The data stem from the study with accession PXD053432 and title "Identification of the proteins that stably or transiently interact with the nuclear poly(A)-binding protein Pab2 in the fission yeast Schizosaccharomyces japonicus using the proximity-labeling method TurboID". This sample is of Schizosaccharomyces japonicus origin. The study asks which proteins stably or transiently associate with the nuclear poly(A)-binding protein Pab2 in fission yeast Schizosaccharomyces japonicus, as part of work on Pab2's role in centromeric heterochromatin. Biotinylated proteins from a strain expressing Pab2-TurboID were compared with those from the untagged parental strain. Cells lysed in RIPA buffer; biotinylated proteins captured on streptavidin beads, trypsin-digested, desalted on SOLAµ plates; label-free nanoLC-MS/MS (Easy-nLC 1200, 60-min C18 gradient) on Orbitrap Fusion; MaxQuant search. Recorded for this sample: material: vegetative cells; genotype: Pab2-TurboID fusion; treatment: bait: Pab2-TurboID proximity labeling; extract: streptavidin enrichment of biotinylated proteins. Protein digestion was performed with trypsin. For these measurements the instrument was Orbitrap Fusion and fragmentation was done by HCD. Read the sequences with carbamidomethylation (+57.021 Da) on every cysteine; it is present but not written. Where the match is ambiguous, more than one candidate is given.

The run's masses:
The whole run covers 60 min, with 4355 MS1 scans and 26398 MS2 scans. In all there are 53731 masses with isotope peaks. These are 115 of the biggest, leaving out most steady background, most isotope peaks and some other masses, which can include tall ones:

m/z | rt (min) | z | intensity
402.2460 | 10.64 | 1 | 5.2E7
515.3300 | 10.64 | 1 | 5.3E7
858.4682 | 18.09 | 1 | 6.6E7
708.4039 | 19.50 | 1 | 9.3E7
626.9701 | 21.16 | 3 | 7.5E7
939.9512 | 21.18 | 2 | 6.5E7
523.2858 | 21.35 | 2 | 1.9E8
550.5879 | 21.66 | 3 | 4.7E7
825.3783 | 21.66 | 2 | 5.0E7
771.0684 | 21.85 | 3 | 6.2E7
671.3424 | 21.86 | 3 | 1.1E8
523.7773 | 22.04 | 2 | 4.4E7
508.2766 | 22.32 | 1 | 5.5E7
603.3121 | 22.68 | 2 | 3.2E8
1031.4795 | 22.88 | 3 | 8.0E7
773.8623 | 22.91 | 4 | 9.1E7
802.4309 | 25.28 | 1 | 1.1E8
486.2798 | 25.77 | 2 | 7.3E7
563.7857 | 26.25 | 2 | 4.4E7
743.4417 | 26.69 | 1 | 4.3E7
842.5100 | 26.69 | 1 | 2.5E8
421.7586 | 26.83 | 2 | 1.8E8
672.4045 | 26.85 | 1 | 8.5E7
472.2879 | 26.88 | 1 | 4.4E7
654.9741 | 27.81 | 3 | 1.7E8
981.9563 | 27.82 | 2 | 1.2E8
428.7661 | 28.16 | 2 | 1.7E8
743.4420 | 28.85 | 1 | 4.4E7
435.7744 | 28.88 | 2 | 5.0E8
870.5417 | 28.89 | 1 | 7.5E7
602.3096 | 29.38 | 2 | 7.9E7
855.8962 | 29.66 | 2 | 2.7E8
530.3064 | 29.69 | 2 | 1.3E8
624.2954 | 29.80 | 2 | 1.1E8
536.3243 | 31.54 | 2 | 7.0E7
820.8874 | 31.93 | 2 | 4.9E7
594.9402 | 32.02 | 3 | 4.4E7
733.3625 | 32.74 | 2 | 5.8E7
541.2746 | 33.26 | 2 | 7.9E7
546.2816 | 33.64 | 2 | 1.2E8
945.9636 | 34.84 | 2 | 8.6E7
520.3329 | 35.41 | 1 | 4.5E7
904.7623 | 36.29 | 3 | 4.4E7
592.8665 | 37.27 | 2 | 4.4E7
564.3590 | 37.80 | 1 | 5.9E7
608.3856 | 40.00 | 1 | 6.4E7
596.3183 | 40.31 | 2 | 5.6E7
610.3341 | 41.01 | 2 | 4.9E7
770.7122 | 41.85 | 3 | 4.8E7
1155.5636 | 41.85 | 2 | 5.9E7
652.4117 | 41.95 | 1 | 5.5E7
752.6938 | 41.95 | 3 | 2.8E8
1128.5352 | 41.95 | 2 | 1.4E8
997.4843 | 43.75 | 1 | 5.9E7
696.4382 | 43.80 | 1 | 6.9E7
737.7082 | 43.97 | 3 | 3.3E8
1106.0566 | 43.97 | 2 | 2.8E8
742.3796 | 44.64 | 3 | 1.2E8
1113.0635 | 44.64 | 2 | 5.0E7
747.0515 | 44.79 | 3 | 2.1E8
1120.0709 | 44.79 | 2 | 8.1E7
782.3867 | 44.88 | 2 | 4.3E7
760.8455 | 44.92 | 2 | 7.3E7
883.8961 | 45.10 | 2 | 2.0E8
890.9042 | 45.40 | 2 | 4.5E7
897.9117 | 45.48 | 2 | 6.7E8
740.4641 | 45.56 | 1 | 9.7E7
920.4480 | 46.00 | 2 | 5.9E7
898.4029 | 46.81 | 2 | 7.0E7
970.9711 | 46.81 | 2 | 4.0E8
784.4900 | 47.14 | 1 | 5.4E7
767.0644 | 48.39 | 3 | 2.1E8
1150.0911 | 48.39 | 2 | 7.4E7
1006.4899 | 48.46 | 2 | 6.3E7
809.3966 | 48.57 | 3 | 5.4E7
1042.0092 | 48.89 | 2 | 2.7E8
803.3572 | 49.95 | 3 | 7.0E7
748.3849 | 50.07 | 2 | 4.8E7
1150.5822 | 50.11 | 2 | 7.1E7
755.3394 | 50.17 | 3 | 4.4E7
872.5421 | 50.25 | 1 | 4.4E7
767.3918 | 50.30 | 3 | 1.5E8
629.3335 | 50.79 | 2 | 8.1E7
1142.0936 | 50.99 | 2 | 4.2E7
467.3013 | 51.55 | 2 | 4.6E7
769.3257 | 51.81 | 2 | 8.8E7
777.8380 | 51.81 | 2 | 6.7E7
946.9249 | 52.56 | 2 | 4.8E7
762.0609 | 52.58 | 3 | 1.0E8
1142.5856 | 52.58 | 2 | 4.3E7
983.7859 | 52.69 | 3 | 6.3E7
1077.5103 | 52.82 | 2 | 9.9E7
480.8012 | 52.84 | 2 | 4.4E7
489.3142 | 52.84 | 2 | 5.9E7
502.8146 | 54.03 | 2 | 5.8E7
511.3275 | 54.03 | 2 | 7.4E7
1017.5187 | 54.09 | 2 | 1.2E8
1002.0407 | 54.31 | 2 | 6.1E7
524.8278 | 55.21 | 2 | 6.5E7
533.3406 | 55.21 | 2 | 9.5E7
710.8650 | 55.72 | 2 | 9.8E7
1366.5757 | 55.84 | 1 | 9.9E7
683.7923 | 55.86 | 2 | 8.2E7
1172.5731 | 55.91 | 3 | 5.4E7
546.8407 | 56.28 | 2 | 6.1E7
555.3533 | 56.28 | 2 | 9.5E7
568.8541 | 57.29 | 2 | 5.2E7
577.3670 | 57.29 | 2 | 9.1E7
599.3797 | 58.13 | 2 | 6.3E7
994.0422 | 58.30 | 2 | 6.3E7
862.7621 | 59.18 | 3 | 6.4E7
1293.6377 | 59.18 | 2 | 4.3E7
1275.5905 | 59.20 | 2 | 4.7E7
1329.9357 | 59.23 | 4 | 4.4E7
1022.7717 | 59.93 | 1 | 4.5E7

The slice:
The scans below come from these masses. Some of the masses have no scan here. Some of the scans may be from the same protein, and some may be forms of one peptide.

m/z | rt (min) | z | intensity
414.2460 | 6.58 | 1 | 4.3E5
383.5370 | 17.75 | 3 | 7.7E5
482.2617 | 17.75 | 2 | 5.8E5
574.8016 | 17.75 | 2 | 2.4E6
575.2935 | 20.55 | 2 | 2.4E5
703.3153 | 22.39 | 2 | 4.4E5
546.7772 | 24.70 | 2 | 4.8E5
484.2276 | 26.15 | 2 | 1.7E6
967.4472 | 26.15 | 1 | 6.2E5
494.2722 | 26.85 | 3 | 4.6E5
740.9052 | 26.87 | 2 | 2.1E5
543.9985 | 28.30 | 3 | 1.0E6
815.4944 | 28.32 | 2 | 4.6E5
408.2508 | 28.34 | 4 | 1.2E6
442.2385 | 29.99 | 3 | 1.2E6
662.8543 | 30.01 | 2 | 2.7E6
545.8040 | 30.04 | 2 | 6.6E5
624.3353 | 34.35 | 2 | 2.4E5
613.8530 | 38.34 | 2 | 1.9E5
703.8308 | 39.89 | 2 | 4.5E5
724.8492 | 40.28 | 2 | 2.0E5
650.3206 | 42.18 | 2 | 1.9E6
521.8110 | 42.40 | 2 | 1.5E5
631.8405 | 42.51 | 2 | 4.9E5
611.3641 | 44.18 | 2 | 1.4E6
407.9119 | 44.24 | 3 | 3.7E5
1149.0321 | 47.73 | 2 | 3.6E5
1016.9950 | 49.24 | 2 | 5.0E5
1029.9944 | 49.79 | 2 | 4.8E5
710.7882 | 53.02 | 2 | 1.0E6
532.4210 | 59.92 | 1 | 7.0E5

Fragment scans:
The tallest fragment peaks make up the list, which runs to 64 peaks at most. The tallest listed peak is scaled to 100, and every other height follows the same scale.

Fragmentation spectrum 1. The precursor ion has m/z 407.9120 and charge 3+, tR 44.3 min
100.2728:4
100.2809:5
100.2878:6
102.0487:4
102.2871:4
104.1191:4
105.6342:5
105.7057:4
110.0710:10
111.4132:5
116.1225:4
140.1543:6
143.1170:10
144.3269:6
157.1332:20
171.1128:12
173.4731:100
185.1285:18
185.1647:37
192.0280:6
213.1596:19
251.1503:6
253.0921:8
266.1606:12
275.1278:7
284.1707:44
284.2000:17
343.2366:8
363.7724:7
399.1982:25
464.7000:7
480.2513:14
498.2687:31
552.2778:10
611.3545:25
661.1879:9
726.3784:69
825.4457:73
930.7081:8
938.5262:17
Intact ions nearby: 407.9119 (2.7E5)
Rank 1: LAVIVDIVDHK [65%] or IAVIVDIVDHK [35%]
Labelled peaks, assuming the first: H immonium = 110.0710, int AV-CO = 143.1170, a2+ = 157.1332, int AV = 171.1128, b2+ = 185.1285, int VI-CO = 185.1647, int VI = 213.1596, int DH = 253.0921, y2-H2O+ = 266.1606, y2+ = 284.1707, b3+ = 284.2000, y3+ = 399.1982, y4-H2O+ = 480.2513, y4+ = 498.2687, y5+ = 611.3545, y6+ = 726.3784, y7+ = 825.4457, y8+ = 938.5262

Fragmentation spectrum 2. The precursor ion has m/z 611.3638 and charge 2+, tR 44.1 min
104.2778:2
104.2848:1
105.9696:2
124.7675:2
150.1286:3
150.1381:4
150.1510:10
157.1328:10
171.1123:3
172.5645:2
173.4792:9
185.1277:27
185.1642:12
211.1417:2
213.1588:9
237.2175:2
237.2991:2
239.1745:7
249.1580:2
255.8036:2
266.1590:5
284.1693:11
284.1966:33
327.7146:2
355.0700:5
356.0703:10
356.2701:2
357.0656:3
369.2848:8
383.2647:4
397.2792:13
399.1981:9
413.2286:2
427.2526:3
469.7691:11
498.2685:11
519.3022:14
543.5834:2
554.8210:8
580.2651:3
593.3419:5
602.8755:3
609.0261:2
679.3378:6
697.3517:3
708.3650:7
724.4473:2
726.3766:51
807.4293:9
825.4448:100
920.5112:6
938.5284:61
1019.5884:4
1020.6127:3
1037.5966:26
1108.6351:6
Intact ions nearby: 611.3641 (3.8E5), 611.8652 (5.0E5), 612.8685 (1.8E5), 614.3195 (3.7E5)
Rank 1: LAVIVDIVDHK [65%] or IAVIVDIVDHK [35%]
Labelled peaks, assuming the first: a2+ = 157.1328, int AV = 171.1123, b2+ = 185.1277, int VI-CO = 185.1642, int VI = 213.1588, y2-H2O+ = 266.1590, y2+ = 284.1693, b3+ = 284.1966, a4+ = 369.2848, int AVIV = 383.2647, b4+ = 397.2792, y3+ = 399.1981, y7++ = 413.2286, int VIVD = 427.2526, y8++ = 469.7691, y4+ = 498.2685, y9++ = 519.3022, y10++ = 554.8210, y5-H2O+ = 593.3419, y6-H2O+ = 708.3650, y6+ = 726.3766, y7-H2O+ = 807.4293, y7+ = 825.4448, y8-H2O+ = 920.5112, y8+ = 938.5284, y9-H2O+ = 1019.5884, y9+ = 1037.5966, y10+ = 1108.6351

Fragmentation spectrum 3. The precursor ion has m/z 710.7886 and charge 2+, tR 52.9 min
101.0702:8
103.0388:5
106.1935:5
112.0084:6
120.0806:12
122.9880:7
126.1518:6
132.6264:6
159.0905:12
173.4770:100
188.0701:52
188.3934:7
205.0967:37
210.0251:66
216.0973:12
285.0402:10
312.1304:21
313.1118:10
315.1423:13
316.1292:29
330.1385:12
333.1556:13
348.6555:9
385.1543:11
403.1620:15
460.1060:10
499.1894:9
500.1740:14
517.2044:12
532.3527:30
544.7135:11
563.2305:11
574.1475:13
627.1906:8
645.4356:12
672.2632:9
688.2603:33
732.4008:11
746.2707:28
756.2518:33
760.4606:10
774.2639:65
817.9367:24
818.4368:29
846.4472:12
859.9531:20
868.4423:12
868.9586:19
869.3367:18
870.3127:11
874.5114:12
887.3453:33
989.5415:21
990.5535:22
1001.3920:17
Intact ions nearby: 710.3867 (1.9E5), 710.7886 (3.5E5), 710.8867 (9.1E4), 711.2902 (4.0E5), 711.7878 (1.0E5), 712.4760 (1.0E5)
Rank 1: none found

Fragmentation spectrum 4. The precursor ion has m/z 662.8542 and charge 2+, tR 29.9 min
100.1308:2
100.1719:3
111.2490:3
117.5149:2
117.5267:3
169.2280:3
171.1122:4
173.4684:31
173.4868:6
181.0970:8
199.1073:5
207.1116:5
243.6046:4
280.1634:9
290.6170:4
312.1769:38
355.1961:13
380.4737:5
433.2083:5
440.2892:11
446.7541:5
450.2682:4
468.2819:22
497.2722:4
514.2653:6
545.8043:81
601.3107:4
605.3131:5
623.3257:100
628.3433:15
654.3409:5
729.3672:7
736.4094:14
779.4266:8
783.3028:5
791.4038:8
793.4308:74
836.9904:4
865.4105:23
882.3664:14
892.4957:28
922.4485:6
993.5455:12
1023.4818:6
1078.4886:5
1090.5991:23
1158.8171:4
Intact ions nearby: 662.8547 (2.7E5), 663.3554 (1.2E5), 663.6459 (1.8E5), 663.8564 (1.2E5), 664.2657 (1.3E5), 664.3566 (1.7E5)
Rank 1: YAPTVGIPVDHR [99%]
Labelled peaks: int GI = 171.1122, int PT-H2O = 181.0970, int PT = 199.1073, a2+ = 207.1116, y2+ = 312.1769, int PTVG = 355.1961, b4+ = 433.2083, y8++ = 446.7541, int PTVGI = 468.2819, y9++ = 497.2722, b5-H2O+ = 514.2653, y10++ = 545.8043, y5-H2O+ = 605.3131, y5+ = 623.3257, precursor-NH3++ = 654.3409, y6+ = 736.4094, y7+ = 793.4308, y8+ = 892.4957, y9+ = 993.5455, y10+ = 1090.5991

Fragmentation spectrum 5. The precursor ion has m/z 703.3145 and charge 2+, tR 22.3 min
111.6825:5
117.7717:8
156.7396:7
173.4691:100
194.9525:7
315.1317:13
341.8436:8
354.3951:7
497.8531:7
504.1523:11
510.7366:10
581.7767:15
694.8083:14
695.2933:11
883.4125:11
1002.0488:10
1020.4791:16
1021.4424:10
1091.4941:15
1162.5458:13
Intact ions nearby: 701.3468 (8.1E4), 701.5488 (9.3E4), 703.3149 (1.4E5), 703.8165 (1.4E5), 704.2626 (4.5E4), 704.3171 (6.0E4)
Rank 1: NEAAHDVEEYTK [90%]
Labelled peaks: b3+ = 315.1317, y8++ = 510.7366, y10++ = 581.7767, precursor-NH3++ = 694.8083, y7+ = 883.4125, y8+ = 1020.4791, y9+ = 1091.4941, y10+ = 1162.5458

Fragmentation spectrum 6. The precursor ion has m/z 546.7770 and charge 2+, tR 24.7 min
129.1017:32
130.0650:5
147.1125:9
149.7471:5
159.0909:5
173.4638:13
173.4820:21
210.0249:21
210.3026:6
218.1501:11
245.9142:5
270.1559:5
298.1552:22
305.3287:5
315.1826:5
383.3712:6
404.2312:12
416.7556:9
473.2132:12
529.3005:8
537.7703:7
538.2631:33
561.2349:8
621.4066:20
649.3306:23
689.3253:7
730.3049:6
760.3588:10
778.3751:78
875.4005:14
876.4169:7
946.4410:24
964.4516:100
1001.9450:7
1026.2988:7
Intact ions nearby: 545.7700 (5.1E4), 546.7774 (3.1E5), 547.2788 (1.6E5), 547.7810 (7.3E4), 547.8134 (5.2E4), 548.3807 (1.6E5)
Rank 1: KWESSAWAK [99%]
Labelled peaks: y1-H2O+ = 129.1017, y1+ = 147.1125, W immonium = 159.0909, y2+ = 218.1501, b2-NH3+ = 298.1552, b2+ = 315.1826, y3+ = 404.2312, precursor-H2O++ = 537.7703, precursor-NH3++ = 538.2631, y6+ = 649.3306, b6+ = 689.3253, y7-H2O+ = 760.3588, y7+ = 778.3751, b7+ = 875.4005, b8+ = 946.4410, y8+ = 964.4516

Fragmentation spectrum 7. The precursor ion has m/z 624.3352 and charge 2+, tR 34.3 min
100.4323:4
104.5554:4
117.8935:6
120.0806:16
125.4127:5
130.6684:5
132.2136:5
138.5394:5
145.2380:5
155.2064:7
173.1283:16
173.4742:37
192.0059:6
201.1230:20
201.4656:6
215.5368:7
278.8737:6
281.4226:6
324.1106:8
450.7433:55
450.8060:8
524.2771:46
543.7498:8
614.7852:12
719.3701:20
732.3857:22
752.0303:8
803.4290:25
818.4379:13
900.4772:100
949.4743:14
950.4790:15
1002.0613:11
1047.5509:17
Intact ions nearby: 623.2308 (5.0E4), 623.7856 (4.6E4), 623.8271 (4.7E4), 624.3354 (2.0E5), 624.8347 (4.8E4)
Rank 1: SIFPAGTVSGSPK [90%]
Labelled peaks: F immonium = 120.0806, a2+ = 173.1283, b2+ = 201.1230, y10++ = 450.7433, y11++ = 524.2771, y8+ = 732.3857, y9+ = 803.4290, y10+ = 900.4772, y11+ = 1047.5509

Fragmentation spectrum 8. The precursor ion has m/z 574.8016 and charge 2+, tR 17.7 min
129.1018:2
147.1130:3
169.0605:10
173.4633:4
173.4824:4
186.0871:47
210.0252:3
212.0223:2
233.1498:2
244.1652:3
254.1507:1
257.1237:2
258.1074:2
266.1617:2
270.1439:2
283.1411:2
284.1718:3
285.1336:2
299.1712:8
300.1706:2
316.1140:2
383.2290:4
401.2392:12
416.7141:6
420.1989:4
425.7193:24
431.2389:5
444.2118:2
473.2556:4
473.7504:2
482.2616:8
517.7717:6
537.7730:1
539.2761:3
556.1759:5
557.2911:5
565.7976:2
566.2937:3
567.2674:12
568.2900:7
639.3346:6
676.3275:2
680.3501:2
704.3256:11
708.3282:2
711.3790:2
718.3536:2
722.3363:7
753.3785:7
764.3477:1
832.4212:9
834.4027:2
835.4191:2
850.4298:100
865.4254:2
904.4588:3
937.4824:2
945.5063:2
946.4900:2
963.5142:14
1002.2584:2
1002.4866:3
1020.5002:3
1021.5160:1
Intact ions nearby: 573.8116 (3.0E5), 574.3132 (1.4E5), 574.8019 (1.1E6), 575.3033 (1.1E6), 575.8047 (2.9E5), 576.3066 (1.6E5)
Rank 1: GQLPNAHFHK [99%]
Labelled peaks: y1-H2O+ = 129.1018, y1+ = 147.1130, b2-NH3+ = 169.0605, b2+ = 186.0871, y2-H2O+ = 266.1617, int PNA = 283.1411, y2+ = 284.1718, int HF = 285.1336, b3+ = 299.1712, int PNAH = 420.1989, y7++ = 425.7193, y3+ = 431.2389, y8-NH3++ = 473.7504, y8++ = 482.2616, y9-NH3++ = 537.7730, precursor-H2O++ = 565.7976, int PNAHF = 567.2674, y5+ = 639.3346, int PNAHFH = 704.3256, y6+ = 753.3785, y7+ = 850.4298, b8+ = 865.4254, y8-NH3+ = 946.4900, y8+ = 963.5142, b9+ = 1002.4866

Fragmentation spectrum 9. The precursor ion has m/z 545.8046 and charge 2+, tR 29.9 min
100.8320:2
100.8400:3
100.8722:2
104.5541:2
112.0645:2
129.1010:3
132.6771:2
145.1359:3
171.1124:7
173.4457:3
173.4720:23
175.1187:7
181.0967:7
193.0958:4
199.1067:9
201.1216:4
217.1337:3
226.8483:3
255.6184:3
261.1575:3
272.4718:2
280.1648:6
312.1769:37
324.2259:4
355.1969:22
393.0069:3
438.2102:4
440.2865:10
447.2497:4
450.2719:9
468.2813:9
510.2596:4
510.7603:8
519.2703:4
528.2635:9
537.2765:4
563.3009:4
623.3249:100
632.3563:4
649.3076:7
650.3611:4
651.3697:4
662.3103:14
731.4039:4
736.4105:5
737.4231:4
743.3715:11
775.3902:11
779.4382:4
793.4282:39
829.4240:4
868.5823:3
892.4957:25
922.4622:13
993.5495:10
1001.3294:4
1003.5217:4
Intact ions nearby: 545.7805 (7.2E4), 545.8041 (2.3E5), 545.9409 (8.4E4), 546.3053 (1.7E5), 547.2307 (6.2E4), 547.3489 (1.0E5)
Against scan 4, the neutral mass is about 234.10 Da lighter. The two peak together, so the shorter may have broken off the longer in the ion source. Shared peaks include scan 4's y2+, y5+, y6+, y7+, y8+ and y9+. Moved by the same mass: that scan's b4+ to 199.1067 (b2+ here).
Rank 1: PTVGIPVDHR [99%]
Labelled peaks: a2+ = 171.1124, y1+ = 175.1187, b2-H2O+ = 181.0967, b2+ = 199.1067, int TV = 201.1216, b3-H2O+ = 280.1648, y2+ = 312.1769, b4+ = 355.1969, a5+ = 440.2865, b5-H2O+ = 450.2719, b5+ = 468.2813, y5+ = 623.3249, y6+ = 736.4105, b8+ = 779.4382, y7+ = 793.4282, y8+ = 892.4957, y9+ = 993.5495

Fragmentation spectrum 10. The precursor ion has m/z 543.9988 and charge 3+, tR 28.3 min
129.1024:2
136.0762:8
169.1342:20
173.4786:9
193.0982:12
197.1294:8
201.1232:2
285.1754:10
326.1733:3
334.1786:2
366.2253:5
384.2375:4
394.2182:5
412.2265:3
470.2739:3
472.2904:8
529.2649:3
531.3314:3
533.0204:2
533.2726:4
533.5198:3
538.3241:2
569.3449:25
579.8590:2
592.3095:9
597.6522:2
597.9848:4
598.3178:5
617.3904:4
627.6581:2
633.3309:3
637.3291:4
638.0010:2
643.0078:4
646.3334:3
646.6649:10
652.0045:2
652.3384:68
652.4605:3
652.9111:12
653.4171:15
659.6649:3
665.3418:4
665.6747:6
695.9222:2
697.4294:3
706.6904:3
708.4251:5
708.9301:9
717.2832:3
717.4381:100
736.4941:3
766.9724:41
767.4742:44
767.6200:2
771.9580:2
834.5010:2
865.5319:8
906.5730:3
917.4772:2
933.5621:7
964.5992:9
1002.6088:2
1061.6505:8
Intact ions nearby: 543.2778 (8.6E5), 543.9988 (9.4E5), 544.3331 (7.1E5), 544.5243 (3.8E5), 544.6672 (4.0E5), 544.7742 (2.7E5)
Rank 1: PVEALRPAVKPPTVR [99%]
Labelled peaks: a2+ = 169.1342, b2+ = 197.1294, int TV = 201.1232, y5++ = 285.1754, b3+ = 326.1733, int EALR = 470.2739, y4+ = 472.2904, b10++ = 531.3314, precursor-NH3+++ = 538.3241, y5+ = 569.3449, b11++ = 579.8590, y11++ = 617.3904, y12++ = 652.9111, y12++ 13C = 653.4171, y13-H2O++ = 708.4251, y13-NH3++ = 708.9301, y13++ = 717.4381, y14++ = 766.9724, y14++ 13C = 767.4742, b9+ = 933.5621, y9+ = 964.5992, b10+ = 1061.6505

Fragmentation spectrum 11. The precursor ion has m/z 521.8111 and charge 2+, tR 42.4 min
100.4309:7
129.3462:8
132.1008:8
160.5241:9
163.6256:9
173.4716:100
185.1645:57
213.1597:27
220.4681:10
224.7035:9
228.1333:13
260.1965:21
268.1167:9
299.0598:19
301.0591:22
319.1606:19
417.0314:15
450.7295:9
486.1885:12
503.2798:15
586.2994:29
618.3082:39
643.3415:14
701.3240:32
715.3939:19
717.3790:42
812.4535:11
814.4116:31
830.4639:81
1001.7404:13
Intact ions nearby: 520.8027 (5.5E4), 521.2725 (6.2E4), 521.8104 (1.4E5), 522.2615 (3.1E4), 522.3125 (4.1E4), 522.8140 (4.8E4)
Rank 1: LVLVDLAN[Deamidated]GK [90%]
Labelled peaks: a2+ = 185.1645, b2+ = 213.1597, y3+ = 319.1606, y5+ = 503.2798, y6+ = 618.3082, y7+ = 717.3790, y8-H2O+ = 812.4535, y8+ = 830.4639

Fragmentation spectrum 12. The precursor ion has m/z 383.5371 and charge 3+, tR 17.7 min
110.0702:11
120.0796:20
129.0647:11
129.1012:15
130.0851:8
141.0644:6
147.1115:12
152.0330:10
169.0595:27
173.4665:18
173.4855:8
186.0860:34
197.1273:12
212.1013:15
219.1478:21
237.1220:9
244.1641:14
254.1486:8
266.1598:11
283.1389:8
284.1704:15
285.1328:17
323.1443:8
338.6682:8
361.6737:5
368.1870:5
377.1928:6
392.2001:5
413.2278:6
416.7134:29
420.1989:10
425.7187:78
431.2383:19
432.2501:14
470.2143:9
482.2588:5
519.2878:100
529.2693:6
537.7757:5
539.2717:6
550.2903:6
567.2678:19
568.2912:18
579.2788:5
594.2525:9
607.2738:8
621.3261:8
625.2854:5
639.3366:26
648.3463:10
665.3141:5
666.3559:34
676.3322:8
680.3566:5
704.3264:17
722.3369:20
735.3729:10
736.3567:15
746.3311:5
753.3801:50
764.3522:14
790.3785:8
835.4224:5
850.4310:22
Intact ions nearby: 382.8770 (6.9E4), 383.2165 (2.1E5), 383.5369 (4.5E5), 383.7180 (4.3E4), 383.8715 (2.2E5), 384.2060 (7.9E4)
The same neutral mass as scan 8, in a different charge state and at about the same time. Shared peaks include scan 8's y1+, y2+, y3+, y5+, y6+, y7+, y7++ and y8++.
Rank 1: GQLPNAHFHK [99%]
Labelled peaks: H immonium = 110.0702, F immonium = 120.0796, y1-H2O+ = 129.1012, y1-NH3+ = 130.0851, y1+ = 147.1115, b2-NH3+ = 169.0595, b2+ = 186.0860, y2-H2O+ = 266.1598, int PNA = 283.1389, y2+ = 284.1704, int NAH = 323.1443, y6++ = 377.1928, y3-H2O+ = 413.2278, int PNAH = 420.1989, y7++ = 425.7187, y3+ = 431.2383, int NAHF = 470.2143, y8++ = 482.2588, y9-NH3++ = 537.7757, y4-H2O+ = 550.2903, int PNAHF = 567.2678, y4+ = 568.2912, y5+ = 639.3366, int PNAHFH = 704.3264, y6-NH3+ = 736.3567, y6+ = 753.3801, y7+ = 850.4310

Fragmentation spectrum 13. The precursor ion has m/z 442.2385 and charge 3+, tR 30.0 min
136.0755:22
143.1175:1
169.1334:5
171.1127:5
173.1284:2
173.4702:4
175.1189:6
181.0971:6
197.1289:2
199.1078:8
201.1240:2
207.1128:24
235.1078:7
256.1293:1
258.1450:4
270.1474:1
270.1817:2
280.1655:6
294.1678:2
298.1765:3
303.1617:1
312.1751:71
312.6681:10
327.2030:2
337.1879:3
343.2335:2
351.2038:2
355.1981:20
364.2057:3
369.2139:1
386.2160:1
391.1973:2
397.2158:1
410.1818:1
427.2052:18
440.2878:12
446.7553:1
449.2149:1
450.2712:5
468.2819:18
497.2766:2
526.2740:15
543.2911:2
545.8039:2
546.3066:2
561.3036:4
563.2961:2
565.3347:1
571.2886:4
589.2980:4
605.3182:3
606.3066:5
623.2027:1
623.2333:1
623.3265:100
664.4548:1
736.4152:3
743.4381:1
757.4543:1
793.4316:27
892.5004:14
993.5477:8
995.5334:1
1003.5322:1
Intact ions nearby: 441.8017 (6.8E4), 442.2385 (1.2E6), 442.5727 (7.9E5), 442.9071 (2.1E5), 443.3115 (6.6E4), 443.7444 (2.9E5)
Same neutral mass as scan 4, at another charge and at about the same time. Recurring here: scan 4's y5+, y6+, y7+, y8+, y8++, y9+, y9++ and y10++.
Rank 1: YAPTVGIPVDHR [99%]
Labelled peaks: Y immonium = 136.0755, int GI-CO = 143.1175, int PV-CO = 169.1334, int GI = 171.1127, int TV-CO = 173.1284, y1+ = 175.1189, int PT-H2O = 181.0971, int PV = 197.1289, int PT = 199.1078, int TV = 201.1240, a2+ = 207.1128, b2+ = 235.1078, int TVG = 258.1450, int APT = 270.1474, int VGI = 270.1817, int PTV-H2O = 280.1655, y2-H2O+ = 294.1678, int PTV = 298.1765, y5-H2O++ = 303.1617, y2+ = 312.1751, int PTVG = 355.1981, y10+++ = 364.2057, int APTV = 369.2139, y7++ = 397.2158, y3-NH3+ = 410.1818, y3+ = 427.2052, y8++ = 446.7553, int PVDH = 449.2149, int PTVGI = 468.2819, y9++ = 497.2766, y4+ = 526.2740, y10++ = 545.8039, y10++ 13C = 546.3066, a6+ = 561.3036, int PTVGIP = 565.3347, b6-H2O+ = 571.2886, b6+ = 589.2980, y5-H2O+ = 605.3182, y5+ = 623.3265, y6+ = 736.4152, y7+ = 793.4316, y8+ = 892.5004, y9+ = 993.5477

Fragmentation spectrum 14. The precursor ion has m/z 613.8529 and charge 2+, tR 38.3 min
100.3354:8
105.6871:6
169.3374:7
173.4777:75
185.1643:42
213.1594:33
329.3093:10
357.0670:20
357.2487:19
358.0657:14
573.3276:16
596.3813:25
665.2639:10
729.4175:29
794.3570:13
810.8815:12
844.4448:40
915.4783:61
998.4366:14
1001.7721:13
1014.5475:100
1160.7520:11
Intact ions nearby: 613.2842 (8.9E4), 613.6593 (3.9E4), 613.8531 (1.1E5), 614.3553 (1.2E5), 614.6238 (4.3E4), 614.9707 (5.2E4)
Rank 1: IVVADGVTDPLK [99%]
Labelled peaks: a2+ = 185.1643, b2+ = 213.1594, y3+ = 357.2487, y5+ = 573.3276, y7+ = 729.4175, y8+ = 844.4448, y9+ = 915.4783, y10+ = 1014.5475

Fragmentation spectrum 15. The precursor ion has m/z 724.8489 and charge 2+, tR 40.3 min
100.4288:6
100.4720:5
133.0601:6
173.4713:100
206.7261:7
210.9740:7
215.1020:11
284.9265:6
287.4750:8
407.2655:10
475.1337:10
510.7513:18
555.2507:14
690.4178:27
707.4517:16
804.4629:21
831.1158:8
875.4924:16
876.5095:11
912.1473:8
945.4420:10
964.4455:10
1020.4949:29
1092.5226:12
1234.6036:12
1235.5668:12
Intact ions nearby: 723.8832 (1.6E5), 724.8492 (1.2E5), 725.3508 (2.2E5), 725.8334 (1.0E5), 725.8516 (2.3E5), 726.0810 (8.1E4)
Rank 1: VDDDEANPSVFLK [90%]
Labelled peaks: b2+ = 215.1020, y3+ = 407.2655, int DDDE = 475.1337, y6+ = 690.4178, y7+ = 804.4629, y8+ = 875.4924, y11+ = 1234.6036

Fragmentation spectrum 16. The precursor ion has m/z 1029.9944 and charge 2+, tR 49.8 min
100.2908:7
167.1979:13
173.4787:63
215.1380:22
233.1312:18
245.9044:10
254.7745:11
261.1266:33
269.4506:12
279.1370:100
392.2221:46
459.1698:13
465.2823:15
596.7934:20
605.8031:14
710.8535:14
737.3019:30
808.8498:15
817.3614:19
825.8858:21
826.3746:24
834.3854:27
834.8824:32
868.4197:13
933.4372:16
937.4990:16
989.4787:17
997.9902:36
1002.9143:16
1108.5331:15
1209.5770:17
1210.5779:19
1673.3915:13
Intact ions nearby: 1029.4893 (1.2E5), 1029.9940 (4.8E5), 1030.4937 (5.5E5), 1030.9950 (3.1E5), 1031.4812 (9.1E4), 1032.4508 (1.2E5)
Rank 1: no confident match

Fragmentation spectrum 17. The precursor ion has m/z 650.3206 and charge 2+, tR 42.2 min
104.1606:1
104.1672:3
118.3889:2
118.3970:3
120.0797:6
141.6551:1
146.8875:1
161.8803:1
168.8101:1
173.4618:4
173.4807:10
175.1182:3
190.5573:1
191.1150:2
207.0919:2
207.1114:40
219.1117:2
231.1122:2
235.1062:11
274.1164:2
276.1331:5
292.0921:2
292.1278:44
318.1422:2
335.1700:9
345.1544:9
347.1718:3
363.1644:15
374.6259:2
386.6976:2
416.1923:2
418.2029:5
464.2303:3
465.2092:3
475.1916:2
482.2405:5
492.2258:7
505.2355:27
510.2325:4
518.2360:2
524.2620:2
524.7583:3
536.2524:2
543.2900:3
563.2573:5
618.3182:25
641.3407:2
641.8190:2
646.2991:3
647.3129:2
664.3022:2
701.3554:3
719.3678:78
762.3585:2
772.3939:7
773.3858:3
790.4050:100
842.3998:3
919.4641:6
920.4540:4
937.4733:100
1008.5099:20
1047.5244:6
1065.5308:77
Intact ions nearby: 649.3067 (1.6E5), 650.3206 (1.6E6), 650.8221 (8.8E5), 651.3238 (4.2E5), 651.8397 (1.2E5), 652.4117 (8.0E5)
Rank 1: SFGAFATLSNER [99%]
Labelled peaks: F immonium = 120.0797, y1+ = 175.1182, a2+ = 207.1114, int AF = 219.1117, b2+ = 235.1062, b3-H2O+ = 274.1164, int FGA = 276.1331, b3+ = 292.1278, a4+ = 335.1700, b4-H2O+ = 345.1544, int GAFA = 347.1718, b4+ = 363.1644, y7-H2O++ = 386.6976, y3+ = 418.2029, a5+ = 482.2405, b5-H2O+ = 492.2258, y4+ = 505.2355, b5+ = 510.2325, y10-H2O++ = 524.2620, y10-NH3++ = 524.7583, b6-H2O+ = 563.2573, y5+ = 618.3182, b7-H2O+ = 664.3022, y6-H2O+ = 701.3554, y6+ = 719.3678, y7-H2O+ = 772.3939, y7+ = 790.4050, y8-H2O+ = 919.4641, y8-NH3+ = 920.4540, y8+ = 937.4733, y9+ = 1008.5099, y10-H2O+ = 1047.5244, y10+ = 1065.5308

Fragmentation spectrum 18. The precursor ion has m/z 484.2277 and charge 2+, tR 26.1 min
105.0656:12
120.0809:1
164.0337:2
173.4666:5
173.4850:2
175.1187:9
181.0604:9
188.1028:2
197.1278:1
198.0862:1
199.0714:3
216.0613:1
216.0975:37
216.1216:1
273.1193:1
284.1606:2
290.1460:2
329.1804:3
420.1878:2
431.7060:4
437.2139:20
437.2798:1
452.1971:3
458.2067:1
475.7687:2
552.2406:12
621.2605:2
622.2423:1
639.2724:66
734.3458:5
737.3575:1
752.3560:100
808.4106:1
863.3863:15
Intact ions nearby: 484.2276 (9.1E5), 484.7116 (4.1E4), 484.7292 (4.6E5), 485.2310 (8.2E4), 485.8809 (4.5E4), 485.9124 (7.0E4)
Rank 1: SQLSDFDR [99%]
Labelled peaks: F immonium = 120.0809, y1+ = 175.1187, a2+ = 188.1028, b2-H2O+ = 198.0862, b2-NH3+ = 199.0714, b2+ = 216.0975, y2-NH3+ = 273.1193, y2+ = 290.1460, b3+ = 329.1804, y3-NH3+ = 420.1878, y7-H2O++ = 431.7060, y3+ = 437.2139, y4+ = 552.2406, y5-H2O+ = 621.2605, y5-NH3+ = 622.2423, y5+ = 639.2724, y6-H2O+ = 734.3458, y6+ = 752.3560, y7-NH3+ = 863.3863

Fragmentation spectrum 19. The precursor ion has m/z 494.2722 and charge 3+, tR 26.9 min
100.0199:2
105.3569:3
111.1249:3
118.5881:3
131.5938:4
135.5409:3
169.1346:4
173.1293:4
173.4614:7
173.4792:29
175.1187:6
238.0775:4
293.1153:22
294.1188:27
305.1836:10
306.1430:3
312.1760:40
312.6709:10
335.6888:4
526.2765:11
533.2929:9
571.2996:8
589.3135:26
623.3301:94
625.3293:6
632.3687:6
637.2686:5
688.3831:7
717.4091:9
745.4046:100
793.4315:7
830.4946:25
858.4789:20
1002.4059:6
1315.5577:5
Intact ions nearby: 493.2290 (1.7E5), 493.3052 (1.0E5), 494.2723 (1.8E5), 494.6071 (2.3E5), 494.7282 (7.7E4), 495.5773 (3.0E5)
Against scan 4, this peptide measures about 156.10 Da heavier. Recurring here: that scan's y2+, y5+ and y7+. Moved by the same mass: that scan's b4+ to 589.3135 (b5+ here).
Rank 1: RYAPTVGIPVDHR [99%]
Labelled peaks: y1+ = 175.1187, y2+ = 312.1760, b6-H2O++ = 335.6888, y4+ = 526.2765, b5-H2O+ = 571.2996, b5+ = 589.3135, y5+ = 623.3301, b6+ = 688.3831, a7+ = 717.4091, b7+ = 745.4046, y7+ = 793.4315, a8+ = 830.4946, b8+ = 858.4789

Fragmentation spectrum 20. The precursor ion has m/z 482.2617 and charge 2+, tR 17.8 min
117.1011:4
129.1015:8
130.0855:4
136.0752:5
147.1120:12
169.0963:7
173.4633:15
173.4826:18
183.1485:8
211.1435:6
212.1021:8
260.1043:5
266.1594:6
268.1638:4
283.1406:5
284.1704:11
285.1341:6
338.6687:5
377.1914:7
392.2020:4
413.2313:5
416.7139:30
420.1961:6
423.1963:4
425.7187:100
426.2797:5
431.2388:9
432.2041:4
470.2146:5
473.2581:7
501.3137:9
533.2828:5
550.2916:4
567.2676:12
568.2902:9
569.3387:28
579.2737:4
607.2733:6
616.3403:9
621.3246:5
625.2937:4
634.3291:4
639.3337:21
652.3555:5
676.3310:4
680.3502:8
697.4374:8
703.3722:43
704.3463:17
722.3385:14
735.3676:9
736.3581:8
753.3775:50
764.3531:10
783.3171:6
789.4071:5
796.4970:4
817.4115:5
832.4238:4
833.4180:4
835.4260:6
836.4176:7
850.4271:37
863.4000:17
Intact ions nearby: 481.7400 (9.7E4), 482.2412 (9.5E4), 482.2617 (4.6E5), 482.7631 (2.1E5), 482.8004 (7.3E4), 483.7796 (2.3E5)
Compared with scan 8, this peptide measures about 185.08 Da lighter. The two peak together, so the shorter may have broken off the longer in the ion source. Recurring here: that scan's y1+, y2+, y3+, y5+, y6+, y7+ and y7++. Shifted by that mass: that scan's b8+ to 680.3502 (b6+ here), b9+ to 817.4115 (b7+ here).
Rank 1: LPNAHFHK [99%]
Labelled peaks: y1-H2O+ = 129.1015, y1-NH3+ = 130.0855, y1+ = 147.1120, a2+ = 183.1485, b2+ = 211.1435, int PN = 212.1021, y2-H2O+ = 266.1594, int PNA = 283.1406, y2+ = 284.1704, int HF = 285.1341, y6++ = 377.1914, y3-H2O+ = 413.2313, int PNAH = 420.1961, y7++ = 425.7187, y3+ = 431.2388, int NAHF = 470.2146, precursor-H2O++ = 473.2581, b5+ = 533.2828, int PNAHF = 567.2676, y4+ = 568.2902, y5+ = 639.3337, a6+ = 652.3555, b6+ = 680.3502, y6-NH3+ = 736.3581, y6+ = 753.3775, b7+ = 817.4115, y7+ = 850.4271

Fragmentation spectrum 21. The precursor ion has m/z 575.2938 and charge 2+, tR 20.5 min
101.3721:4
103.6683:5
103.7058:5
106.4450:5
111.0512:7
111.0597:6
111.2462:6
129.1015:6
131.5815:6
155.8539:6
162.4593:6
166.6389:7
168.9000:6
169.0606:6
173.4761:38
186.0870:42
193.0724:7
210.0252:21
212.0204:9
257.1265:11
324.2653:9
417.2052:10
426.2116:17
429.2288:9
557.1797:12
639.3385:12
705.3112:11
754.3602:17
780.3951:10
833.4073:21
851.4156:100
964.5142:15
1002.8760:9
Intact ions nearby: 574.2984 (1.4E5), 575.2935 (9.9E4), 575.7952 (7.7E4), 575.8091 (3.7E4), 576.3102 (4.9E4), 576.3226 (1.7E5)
Relative to scan 12, this peptide measures about 0.98 Da heavier. The peaks in common include scan 12's b2+ and y5+. Moved by the same mass, divided by the ion's charge: that scan's y6+ to 754.3602, y7+ to 851.4156, y7++ to 426.2116.
Rank 1: GQLPN[Deamidated]AHFHK [90%]
Labelled peaks: y1-H2O+ = 129.1015, b2-NH3+ = 169.0606, b2+ = 186.0870, y7++ = 426.2116, y5+ = 639.3385, int PN[Deamidated]AHFH = 705.3112, y6+ = 754.3602, y7+ = 851.4156, y8+ = 964.5142

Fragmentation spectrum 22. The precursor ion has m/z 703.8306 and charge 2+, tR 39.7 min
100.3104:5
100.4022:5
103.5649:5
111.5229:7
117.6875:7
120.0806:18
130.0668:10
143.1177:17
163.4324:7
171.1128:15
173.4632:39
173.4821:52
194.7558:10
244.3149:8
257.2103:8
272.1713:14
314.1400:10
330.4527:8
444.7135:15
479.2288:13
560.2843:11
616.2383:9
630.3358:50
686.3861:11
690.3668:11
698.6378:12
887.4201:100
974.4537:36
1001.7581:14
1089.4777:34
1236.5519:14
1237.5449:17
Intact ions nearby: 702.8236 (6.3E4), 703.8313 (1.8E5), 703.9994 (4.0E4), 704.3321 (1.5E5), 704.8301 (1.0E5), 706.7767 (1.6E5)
Rank 1: AVFDSPCPNFPR [99%]
Labelled peaks: F immonium = 120.0806, a2+ = 143.1177, b2+ = 171.1128, y2+ = 272.1713, y5+ = 630.3358, y7+ = 887.4201, y8+ = 974.4537, y9+ = 1089.4777, y10+ = 1236.5519, y10+ 13C = 1237.5449

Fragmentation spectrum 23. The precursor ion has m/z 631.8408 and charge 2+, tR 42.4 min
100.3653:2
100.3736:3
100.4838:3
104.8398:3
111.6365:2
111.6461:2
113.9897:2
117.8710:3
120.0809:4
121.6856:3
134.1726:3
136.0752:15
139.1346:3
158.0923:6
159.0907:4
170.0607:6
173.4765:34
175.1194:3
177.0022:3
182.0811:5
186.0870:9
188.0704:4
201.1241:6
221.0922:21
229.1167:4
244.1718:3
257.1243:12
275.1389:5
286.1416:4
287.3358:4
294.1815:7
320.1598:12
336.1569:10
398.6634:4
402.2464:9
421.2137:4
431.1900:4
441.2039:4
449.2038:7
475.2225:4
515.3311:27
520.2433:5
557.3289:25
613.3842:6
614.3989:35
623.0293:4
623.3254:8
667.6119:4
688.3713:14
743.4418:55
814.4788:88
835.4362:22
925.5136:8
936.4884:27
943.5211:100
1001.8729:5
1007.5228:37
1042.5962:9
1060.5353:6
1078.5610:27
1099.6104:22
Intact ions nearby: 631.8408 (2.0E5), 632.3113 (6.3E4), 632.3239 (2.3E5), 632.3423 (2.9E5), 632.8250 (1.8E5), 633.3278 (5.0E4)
Rank 1: YGVEAEVINLR [99%]
Labelled peaks: Y immonium = 136.0752, y1-NH3+ = 158.0923, y1+ = 175.1194, int VE-CO = 201.1241, b2+ = 221.0922, int VE = 229.1167, int GVE = 286.1416, b3+ = 320.1598, y3+ = 402.2464, b4-H2O+ = 431.1900, b4+ = 449.2038, y4+ = 515.3311, b5+ = 520.2433, y5+ = 614.3989, precursor-NH3++ = 623.3254, y6+ = 743.4418, y7+ = 814.4788, y8-H2O+ = 925.5136, y8+ = 943.5211, y9+ = 1042.5962, y10+ = 1099.6104

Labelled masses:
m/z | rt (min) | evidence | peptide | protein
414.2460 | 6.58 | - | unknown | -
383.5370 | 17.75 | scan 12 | GQLPNAHFHK | rpl13b
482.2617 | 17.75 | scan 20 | LPNAHFHK | rpl13b
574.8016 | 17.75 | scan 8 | GQLPNAHFHK | rpl13b
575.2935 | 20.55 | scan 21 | GQLPN[Deamidated]AHFHK | rpl13b
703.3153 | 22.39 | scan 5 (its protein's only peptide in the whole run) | NEAAHDVEEYTK | vma10 (rests on one peptide)
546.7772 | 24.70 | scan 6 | KWESSAWAK | rpl14
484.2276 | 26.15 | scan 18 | SQLSDFDR | rpl14
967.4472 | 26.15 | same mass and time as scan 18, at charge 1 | SQLSDFDR | rpl14
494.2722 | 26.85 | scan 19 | RYAPTVGIPVDHR | rpl13b
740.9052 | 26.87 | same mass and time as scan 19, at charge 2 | RYAPTVGIPVDHR | rpl13b
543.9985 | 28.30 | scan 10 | PVEALRPAVKPPTVR | rpl13b
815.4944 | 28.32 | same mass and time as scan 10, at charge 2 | PVEALRPAVKPPTVR | rpl13b
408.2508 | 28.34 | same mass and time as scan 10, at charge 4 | PVEALRPAVKPPTVR | rpl13b
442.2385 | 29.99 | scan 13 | YAPTVGIPVDHR | rpl13b
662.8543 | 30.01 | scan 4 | YAPTVGIPVDHR | rpl13b
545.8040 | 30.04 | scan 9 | PTVGIPVDHR | rpl13b
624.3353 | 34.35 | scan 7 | SIFPAGTVSGSPK | trp3
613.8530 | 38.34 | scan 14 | IVVADGVTDPLK | trp3
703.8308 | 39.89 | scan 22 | AVFDSPCPNFPR | rpl14
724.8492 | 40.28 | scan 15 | VDDDEANPSVFLK | ade3
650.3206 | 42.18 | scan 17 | SFGAFATLSNER | rpl13b
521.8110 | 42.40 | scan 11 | LVLVDLAN[Deamidated]GK | ade3
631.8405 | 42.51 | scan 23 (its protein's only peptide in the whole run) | YGVEAEVINLR | pdb1 (rests on one peptide)
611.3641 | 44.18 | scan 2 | LAVIVDIVDHK (I or L uncertain) | rpl14
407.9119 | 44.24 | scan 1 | LAVIVDIVDHK (I or L uncertain) | rpl14
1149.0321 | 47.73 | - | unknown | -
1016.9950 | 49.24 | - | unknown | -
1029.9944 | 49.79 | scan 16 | unknown | -
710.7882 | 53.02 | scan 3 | unknown | -
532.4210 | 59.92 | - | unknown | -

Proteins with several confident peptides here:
- Scans 1, 2, 6, 18 and 22: 4 peptides of 60S ribosomal protein L14 (rpl14, B6K0H1). These scans cover residues 25-35, 37-48, 86-94 and 103-110 of its 131 residues.
- Scans 4, 8, 9, 10, 12, 13, 17, 19, 20 and 21: 7 peptides of 60S ribosomal protein L13 (rpl13b, B6JYE7). These scans cover residues 7-16, 50-64, 88-100 and 172-183 of its 208 residues.
- Scans 7 and 14: 2 peptides of anthranilate synthase (trp3, B6K2N8). These scans cover residues 74-85 and 385-397 of its 489 residues.
- Scans 11 and 15: 2 peptides of Phosphoribosylformylglycinamidine synthase (ade3, B6K408). These scans cover residues 849-858 and 1197-1209 of its 1325 residues.